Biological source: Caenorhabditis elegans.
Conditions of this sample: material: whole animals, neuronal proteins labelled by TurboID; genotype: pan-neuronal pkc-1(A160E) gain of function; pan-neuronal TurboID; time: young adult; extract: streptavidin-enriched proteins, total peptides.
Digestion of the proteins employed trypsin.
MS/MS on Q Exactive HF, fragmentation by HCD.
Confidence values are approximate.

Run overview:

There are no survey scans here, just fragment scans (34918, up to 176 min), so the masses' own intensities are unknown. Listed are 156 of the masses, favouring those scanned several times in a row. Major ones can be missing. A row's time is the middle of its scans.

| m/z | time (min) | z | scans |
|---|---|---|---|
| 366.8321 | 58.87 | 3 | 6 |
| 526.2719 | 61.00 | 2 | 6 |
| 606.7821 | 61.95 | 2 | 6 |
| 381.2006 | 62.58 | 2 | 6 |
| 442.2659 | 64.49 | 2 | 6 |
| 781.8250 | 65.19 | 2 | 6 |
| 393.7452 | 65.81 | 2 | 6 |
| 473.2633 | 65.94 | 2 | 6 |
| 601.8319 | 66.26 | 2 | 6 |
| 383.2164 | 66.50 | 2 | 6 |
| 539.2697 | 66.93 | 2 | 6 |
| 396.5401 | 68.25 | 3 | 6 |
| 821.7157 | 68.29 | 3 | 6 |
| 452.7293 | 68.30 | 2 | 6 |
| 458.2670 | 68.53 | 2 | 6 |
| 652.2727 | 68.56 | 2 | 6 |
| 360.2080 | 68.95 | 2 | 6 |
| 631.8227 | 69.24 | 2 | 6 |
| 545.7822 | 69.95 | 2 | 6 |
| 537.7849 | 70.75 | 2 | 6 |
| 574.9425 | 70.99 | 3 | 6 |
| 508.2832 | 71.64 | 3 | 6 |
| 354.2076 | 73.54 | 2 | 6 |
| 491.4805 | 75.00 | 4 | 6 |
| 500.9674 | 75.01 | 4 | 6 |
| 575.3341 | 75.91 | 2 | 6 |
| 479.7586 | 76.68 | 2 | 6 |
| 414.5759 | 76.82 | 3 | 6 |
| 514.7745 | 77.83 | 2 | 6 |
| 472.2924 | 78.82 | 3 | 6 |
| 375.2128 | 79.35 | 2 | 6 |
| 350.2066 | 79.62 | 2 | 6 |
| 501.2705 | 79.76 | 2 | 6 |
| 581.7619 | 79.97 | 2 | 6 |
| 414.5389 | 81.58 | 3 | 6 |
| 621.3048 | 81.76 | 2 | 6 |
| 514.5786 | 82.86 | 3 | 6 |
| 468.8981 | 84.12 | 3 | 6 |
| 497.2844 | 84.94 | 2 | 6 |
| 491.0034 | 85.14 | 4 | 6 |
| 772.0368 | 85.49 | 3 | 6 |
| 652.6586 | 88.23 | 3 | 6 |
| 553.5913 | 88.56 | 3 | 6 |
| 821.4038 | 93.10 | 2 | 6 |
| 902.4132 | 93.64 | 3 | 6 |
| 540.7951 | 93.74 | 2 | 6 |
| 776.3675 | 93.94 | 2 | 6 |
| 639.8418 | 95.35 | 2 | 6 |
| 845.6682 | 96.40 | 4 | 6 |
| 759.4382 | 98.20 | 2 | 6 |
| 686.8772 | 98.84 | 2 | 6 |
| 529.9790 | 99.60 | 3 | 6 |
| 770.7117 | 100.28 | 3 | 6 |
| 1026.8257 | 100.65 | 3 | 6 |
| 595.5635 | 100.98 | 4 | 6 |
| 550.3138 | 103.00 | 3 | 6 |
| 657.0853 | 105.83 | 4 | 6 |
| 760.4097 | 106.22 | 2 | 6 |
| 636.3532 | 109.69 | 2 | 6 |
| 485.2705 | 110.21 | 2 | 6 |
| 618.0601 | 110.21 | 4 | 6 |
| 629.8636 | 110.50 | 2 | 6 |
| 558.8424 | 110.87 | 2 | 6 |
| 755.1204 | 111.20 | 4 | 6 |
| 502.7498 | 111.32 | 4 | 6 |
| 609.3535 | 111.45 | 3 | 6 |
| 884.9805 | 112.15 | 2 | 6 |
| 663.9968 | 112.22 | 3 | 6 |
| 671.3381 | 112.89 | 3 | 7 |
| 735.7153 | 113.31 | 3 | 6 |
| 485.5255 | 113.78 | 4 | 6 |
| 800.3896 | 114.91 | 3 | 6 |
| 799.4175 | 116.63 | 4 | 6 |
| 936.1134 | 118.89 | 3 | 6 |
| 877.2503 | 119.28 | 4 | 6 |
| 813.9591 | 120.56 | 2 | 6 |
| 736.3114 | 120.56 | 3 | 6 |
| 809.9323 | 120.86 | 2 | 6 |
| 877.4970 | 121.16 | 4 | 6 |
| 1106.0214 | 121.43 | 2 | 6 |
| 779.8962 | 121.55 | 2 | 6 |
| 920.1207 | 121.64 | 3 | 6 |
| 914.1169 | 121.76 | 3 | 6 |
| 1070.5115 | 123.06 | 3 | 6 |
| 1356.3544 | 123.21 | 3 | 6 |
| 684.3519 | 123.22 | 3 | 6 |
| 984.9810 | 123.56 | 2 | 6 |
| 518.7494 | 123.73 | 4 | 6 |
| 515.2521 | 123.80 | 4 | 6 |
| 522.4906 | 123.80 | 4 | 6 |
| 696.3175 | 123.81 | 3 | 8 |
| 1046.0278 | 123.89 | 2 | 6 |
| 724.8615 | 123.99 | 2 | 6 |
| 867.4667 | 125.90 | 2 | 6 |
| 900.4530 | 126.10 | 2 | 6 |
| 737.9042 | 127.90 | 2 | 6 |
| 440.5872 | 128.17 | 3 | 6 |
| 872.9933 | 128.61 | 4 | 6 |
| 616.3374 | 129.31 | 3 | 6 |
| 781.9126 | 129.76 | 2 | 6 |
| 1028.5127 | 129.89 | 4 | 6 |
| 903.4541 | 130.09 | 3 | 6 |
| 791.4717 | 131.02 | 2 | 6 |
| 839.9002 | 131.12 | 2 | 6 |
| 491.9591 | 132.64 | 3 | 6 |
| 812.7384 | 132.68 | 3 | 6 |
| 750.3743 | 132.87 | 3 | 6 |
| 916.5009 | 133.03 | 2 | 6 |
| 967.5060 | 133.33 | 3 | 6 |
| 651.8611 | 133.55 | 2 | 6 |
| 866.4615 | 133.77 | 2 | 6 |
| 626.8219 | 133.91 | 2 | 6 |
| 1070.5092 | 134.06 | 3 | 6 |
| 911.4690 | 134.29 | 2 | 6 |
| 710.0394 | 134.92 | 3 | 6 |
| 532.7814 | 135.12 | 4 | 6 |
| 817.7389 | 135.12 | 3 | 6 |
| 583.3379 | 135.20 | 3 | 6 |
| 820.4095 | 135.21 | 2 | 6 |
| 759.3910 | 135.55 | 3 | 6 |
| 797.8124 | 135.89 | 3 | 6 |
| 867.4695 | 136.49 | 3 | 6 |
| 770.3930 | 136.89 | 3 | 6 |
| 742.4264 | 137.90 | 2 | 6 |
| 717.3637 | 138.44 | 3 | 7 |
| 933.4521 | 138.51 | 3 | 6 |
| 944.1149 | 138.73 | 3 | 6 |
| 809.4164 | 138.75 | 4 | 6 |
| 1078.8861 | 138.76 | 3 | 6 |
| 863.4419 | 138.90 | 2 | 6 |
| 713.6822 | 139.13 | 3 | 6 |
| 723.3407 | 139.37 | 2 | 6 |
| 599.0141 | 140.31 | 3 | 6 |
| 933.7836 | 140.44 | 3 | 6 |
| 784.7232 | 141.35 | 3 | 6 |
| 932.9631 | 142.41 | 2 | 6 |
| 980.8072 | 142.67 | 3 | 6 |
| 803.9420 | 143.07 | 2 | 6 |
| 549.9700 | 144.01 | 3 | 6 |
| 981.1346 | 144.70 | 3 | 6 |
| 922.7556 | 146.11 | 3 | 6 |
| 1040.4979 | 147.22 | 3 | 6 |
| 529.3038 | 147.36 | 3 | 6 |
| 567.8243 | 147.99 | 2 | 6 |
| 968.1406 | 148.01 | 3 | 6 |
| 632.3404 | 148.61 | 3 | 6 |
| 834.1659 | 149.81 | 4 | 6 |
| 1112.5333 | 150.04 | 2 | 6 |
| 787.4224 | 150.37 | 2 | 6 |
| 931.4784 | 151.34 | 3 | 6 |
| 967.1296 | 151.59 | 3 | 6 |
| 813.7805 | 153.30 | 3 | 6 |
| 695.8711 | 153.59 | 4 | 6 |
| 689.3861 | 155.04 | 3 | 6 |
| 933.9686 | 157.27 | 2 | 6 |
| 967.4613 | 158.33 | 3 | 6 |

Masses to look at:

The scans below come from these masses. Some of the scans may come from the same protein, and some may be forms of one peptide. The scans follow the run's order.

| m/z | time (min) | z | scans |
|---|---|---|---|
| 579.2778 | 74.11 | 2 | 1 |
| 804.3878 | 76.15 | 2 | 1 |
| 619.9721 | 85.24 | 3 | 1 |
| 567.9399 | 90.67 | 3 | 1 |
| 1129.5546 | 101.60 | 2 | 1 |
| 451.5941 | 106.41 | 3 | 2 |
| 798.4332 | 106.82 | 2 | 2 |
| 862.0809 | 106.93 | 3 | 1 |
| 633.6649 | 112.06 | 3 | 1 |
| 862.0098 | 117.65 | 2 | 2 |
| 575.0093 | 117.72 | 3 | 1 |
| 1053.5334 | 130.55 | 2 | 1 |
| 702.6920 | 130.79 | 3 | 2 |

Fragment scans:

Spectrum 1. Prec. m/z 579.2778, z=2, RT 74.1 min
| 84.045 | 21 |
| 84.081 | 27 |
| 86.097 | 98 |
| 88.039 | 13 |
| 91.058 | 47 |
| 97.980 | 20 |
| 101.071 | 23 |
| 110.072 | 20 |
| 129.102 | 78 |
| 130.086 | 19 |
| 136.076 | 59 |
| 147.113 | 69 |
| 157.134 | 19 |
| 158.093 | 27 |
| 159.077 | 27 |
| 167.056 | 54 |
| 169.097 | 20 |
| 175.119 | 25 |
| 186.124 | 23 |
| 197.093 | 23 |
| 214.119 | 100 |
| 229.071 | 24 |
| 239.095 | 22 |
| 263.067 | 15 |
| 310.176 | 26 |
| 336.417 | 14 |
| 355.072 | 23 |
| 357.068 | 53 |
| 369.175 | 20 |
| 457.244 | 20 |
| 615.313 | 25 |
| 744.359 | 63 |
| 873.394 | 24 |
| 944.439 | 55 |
Sequences that fit:
  VNAEESAFYK | 99%
Peaks accounted for:
147.113: y1
310.176: y2
457.244: y3
615.313: y5
744.359: y6
873.394: y7
944.439: y8
214.119: b2
129.102: y1-H2O
130.086: y1-NH3
197.093: b2-NH3
186.124: a2
159.077: internal SA
84.045: Imm-E-H2O
84.081: Imm-K-NH3
136.076: Imm-Y

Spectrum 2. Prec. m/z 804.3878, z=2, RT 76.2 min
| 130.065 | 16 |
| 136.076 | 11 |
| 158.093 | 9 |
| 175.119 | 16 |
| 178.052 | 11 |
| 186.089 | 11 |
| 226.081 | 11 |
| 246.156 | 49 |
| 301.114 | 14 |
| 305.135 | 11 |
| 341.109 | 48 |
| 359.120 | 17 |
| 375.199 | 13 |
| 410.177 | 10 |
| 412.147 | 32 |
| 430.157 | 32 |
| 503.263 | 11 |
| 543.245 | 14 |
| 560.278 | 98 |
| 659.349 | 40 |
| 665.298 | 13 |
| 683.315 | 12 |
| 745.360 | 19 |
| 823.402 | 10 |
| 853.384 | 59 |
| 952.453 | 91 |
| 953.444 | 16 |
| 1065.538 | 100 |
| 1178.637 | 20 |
Sequences that fit:
  ENDAIIVC(cam)TGSTTAR | 99%
Peaks accounted for:
175.119: y1
246.156: y2
853.384: y8
952.453: y9
1065.538: y10
359.120: b3
430.157: b4
543.245: b5
158.093: y1-NH3
226.081: b2-H2O
341.109: b3-H2O
412.147: b4-H2O
301.114: internal NDA

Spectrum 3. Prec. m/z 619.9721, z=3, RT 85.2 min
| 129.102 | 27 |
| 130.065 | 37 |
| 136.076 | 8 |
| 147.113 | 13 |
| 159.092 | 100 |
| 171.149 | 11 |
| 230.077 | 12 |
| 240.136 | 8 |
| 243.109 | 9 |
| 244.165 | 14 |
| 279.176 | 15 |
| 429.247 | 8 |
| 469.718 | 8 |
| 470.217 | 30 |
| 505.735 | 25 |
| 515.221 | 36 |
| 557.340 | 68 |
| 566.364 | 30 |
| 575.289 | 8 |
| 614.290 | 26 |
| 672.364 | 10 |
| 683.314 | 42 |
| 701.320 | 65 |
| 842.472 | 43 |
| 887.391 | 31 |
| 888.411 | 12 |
Sequences that fit:
  RAGDDVSWEGLDPANKK | 99%
Peaks accounted for:
147.113: y1
557.340: y5
279.176: y5^2
672.364: y6
842.472: y8
515.221: b5
614.290: b6
701.320: b7
887.391: b8
129.102: y1-H2O
683.314: b7-H2O
159.092: Imm-W

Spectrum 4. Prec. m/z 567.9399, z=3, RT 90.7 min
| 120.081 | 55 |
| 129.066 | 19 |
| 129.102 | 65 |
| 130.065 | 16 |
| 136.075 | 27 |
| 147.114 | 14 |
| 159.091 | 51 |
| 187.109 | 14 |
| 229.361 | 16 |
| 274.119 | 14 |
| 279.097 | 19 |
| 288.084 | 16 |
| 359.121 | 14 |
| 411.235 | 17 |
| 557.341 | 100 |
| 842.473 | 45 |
Relative to scan 3, this peptide measures about 156.10 Da lighter. Recurring here: that scan's y1, y5 and y8. Moved by the same mass: that scan's b5 to 359.121 (b4 here).
Sequences that fit:
  AGDDVSWEGLDPANKK | 90%
Peaks accounted for:
147.114: y1
557.341: y5
842.473: y8
129.066: b2
359.121: b4
129.102: y1-H2O
187.109: internal VS
274.119: internal SW
288.084: internal GDD
411.235: internal PANK
159.091: Imm-W

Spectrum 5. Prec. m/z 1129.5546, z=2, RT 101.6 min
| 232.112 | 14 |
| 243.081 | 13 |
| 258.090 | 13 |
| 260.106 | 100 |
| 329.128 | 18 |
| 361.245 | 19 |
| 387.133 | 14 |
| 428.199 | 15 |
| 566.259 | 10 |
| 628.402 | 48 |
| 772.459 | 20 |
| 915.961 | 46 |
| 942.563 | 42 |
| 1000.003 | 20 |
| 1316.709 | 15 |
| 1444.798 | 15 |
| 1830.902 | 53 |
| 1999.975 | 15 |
Sequences that fit:
  VC(cam)PAPC(cam)EGAC(cam)TLGIGSPAVTIK | 90%
Peaks accounted for:
361.245: y3
628.402: y6
772.459: y8
942.563: y10
1316.709: y13
1444.798: y15
1830.902: y18
915.961: y18^2
1000.003: y20^2
260.106: b2
428.199: b4
232.112: a2
258.090: internal C(cam)P
329.128: internal C(cam)PA
387.133: internal PC(cam)E

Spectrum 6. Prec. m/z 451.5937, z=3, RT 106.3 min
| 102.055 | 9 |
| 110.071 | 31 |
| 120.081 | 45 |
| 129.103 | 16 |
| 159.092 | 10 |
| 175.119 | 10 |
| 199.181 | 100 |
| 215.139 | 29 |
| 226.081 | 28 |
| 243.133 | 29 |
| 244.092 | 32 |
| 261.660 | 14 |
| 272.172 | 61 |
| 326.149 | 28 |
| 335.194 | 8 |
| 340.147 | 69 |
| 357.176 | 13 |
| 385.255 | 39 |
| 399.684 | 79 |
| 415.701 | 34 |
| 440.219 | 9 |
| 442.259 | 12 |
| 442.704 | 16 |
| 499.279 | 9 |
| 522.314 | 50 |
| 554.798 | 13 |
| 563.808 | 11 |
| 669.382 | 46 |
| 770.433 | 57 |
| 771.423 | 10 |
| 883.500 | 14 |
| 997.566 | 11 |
Sequences that fit:
  IIENLTFHLPR | 99%
Peaks accounted for:
175.119: y1
272.172: y2
385.255: y3
522.314: y4
261.660: y4^2
669.382: y5
335.194: y5^2
770.433: y6
883.500: y7
442.259: y7^2
997.566: y8
499.279: y8^2
563.808: y9^2
554.798: y9-H2O^2
199.181: a2
215.139: internal LT
226.081: internal EN-H2O
243.133: internal IE
244.092: internal EN
357.176: internal IEN
102.055: Imm-E
110.071: Imm-H
120.081: Imm-F

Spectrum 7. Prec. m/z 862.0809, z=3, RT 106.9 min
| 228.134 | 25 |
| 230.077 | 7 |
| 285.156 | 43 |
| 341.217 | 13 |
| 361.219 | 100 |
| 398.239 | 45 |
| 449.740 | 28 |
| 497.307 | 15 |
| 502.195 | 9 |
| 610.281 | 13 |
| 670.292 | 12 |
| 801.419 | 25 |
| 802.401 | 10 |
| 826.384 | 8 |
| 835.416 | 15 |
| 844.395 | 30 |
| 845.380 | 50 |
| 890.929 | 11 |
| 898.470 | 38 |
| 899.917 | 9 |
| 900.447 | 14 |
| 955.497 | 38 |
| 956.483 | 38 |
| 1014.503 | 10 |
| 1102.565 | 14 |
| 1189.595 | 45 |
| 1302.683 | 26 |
Sequences that fit:
  ASGDDNLIETEHLSFGPPTNSNIR | 90%
Peaks accounted for:
801.419: y7
898.470: y8
449.740: y8^2
955.497: y9
1102.565: y10
1189.595: y11
1302.683: y12
835.416: y15^2
956.483: y17^2
890.929: y16-H2O^2
228.134: internal NL
230.077: internal DN
341.217: internal NLI

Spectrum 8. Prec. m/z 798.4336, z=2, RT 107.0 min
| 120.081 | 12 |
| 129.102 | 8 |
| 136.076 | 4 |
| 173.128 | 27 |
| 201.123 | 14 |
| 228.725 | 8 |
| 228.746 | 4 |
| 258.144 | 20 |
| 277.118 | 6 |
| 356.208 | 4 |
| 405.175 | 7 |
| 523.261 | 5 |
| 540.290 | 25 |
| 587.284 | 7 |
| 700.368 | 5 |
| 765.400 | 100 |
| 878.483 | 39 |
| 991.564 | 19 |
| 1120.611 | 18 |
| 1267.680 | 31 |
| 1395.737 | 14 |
Sequences that fit:
  TVGAFEILPQPGPNR | 99%
Peaks accounted for:
540.290: y5
765.400: y7
878.483: y8
991.564: y9
1120.611: y10
1267.680: y11
1395.737: y13
201.123: b2
258.144: b3
523.261: y5-NH3
587.284: b6-H2O
700.368: b7-H2O
173.128: a2
277.118: internal FE
405.175: internal GAFE
120.081: Imm-F

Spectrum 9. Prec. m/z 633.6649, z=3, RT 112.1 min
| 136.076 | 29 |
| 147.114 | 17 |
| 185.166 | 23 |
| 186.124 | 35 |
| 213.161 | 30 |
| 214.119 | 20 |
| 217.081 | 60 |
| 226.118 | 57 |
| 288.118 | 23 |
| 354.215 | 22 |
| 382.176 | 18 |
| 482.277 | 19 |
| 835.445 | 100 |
Sequences that fit:
  TDAYFLPQKPYFPVGR | 90%
Peaks accounted for:
835.445: y7
482.277: y8^2
217.081: b2
288.118: b3
226.118: internal PQ
354.215: internal PQK
382.176: internal AYF
136.076: Imm-Y

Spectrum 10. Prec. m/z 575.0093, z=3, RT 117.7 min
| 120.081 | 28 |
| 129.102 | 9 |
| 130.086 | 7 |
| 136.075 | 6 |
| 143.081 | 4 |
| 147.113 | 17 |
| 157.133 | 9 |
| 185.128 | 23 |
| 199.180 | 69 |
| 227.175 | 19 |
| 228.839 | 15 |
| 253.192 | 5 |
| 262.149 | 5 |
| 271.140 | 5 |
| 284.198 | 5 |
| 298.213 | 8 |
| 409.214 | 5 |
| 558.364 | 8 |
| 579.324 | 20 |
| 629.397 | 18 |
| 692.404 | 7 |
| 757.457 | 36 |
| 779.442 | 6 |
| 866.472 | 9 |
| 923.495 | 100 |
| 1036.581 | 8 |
Sequences that fit:
  IAIIGSGPSGLGAAAQLVK | 90%
Peaks accounted for:
147.113: y1
558.364: y5
629.397: y6
757.457: y8
185.128: b2
298.213: b3
129.102: y1-H2O
130.086: y1-NH3
157.133: a2
271.140: internal AAQ
284.198: internal IIG

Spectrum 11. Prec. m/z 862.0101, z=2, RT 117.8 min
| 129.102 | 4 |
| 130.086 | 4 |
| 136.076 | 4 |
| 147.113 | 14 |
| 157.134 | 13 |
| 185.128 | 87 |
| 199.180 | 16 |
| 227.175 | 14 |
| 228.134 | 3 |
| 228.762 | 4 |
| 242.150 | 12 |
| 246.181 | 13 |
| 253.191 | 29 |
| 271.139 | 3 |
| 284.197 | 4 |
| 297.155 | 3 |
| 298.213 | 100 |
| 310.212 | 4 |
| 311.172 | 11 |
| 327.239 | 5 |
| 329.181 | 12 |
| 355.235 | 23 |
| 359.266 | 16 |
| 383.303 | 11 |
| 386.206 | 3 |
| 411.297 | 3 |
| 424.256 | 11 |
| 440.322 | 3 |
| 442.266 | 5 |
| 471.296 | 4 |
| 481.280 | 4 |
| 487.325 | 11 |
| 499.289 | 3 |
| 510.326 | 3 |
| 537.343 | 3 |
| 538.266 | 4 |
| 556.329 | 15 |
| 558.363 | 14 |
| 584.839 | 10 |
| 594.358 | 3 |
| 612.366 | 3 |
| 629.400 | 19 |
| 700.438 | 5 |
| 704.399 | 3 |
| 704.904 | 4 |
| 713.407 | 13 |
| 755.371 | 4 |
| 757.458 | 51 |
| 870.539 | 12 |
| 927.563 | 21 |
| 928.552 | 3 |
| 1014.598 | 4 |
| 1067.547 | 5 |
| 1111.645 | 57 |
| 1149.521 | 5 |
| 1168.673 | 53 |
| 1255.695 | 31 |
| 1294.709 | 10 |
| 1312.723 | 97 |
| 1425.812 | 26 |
The same neutral mass as scan 10, at another charge and at about the same time. Recurring here: scan 10's b2, b3, y1, y5, y6 and y8.
Sequences that fit:
  IAIIGSGPSGLGAAAQLVK | 99%
Peaks accounted for:
147.113: y1
246.181: y2
359.266: y3
487.325: y4
558.363: y5
629.400: y6
700.438: y7
757.458: y8
870.539: y9
927.563: y10
1014.598: y11
1111.645: y12
556.329: y12^2
1168.673: y13
584.839: y13^2
1255.695: y14
1312.723: y15
1425.812: y16
713.407: y16^2
185.128: b2
298.213: b3
411.297: b4
612.366: b7
129.102: y1-H2O
130.086: y1-NH3
499.289: y11-NH3^2
1294.709: y15-H2O
704.399: y16-H2O^2
537.343: b6-H2O
594.358: b7-H2O
157.134: a2
383.303: a4
199.180: internal II-CO
227.175: internal II
228.134: internal GLG
242.150: internal QL
271.139: internal AAQ
284.197: internal IIG
355.235: internal AIIG
704.904: y16-H2O^2 isotope

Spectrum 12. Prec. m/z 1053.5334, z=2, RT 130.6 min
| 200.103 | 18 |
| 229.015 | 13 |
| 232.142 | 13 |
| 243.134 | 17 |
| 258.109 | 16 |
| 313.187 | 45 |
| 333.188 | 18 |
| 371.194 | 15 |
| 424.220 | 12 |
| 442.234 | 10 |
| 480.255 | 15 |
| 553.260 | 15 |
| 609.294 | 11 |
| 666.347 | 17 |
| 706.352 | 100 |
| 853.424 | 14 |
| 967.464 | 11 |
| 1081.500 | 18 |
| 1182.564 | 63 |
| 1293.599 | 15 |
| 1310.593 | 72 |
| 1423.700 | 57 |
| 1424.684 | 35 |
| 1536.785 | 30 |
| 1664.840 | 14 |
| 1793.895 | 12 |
Sequences that fit:
  QALEQLLQTNNFPEFTGR | 99%
Peaks accounted for:
232.142: y2
333.188: y3
480.255: y4
609.294: y5
706.352: y6
853.424: y7
967.464: y8
1081.500: y9
1182.564: y10
1310.593: y11
1423.700: y12
1536.785: y13
1664.840: y14
1793.895: y15
200.103: b2
313.187: b3
442.234: b4
1293.599: y11-NH3
424.220: b4-H2O
553.260: b5-NH3
666.347: b6-NH3
243.134: internal LE
258.109: internal EQ
371.194: internal LEQ

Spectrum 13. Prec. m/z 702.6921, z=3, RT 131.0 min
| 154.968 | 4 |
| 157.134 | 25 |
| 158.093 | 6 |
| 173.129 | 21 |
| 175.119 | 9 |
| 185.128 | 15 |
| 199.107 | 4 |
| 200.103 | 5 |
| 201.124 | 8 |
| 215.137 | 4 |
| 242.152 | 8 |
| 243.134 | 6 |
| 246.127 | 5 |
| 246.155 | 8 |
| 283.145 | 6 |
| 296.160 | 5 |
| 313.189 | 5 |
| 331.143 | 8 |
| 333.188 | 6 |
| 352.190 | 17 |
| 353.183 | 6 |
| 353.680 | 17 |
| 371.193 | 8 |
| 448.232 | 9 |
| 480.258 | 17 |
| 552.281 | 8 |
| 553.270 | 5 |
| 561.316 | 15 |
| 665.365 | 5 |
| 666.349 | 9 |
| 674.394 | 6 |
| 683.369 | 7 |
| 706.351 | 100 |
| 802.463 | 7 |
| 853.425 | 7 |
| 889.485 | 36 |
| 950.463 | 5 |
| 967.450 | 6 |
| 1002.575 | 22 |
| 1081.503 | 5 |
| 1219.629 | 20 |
Same neutral mass as scan 12, in a different charge state and at about the same time. Shared peaks include that scan's b2, b3, y3, y4, y6, y7, y8 and y9.
Sequences that fit:
  QALEQLLQTNNFPEFTGR | 99%
Peaks accounted for:
175.119: y1
333.188: y3
480.258: y4
706.351: y6
353.680: y6^2
853.425: y7
967.450: y8
1081.503: y9
200.103: b2
313.189: b3
683.369: b6
158.093: y1-NH3
296.160: b3-NH3
552.281: b5-H2O
553.270: b5-NH3
665.365: b6-H2O
666.349: b6-NH3
157.134: internal AL-CO
185.128: internal AL
215.137: internal LE-CO
242.152: internal QL
243.134: internal LE
353.183: internal LEQ-H2O
371.193: internal LEQ

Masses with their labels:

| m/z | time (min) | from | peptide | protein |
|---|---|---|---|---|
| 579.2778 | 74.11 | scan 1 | VNAEESAFYK | pmp-5 |
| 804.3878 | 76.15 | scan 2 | ENDAIIVC(cam)TGSTTAR | glutamate synthase (NADH) (K8F7V7) |
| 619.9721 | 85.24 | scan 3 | RAGDDVSWEGLDPANKK | glutamate synthase (NADH) (K8F7V7) |
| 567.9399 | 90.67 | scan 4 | AGDDVSWEGLDPANKK | glutamate synthase (NADH) (K8F7V7) |
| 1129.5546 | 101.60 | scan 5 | VC(cam)PAPC(cam)EGAC(cam)TLGIGSPAVTIK | glutamate synthase (NADH) (K8F7V7) |
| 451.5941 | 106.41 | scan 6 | IIENLTFHLPR | pmp-5 |
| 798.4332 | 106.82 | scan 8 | TVGAFEILPQPGPNR | glutamate synthase (NADH) (K8F7V7) |
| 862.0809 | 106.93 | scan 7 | ASGDDNLIETEHLSFGPPTNSNIR | pmp-5 |
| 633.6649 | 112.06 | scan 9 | TDAYFLPQKPYFPVGR | pmp-5 |
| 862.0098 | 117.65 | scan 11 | IAIIGSGPSGLGAAAQLVK | glutamate synthase (NADH) (K8F7V7) |
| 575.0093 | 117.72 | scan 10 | IAIIGSGPSGLGAAAQLVK | glutamate synthase (NADH) (K8F7V7) |
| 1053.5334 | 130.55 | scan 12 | QALEQLLQTNNFPEFTGR | glutamate synthase (NADH) (K8F7V7) |
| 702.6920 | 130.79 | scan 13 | QALEQLLQTNNFPEFTGR | glutamate synthase (NADH) (K8F7V7) |

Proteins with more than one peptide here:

- Scans 1, 6, 7 and 9: 4 peptides of ABC transporter domain-containing protein (pmp-5, H2L034). These scans cover residues 229-238, 372-406 and 444-459 of its 598 residues.
- Scans 2, 3, 4, 5, 8, 10, 11, 12 and 13: 7 peptides of glutamate synthase (NADH) (CELE_W07E11.1, K8F7V7). These scans cover residues 1759-1798, 1827-1845, 1909-1923, 1949-1965 and 1989-2003 of its 2185 residues.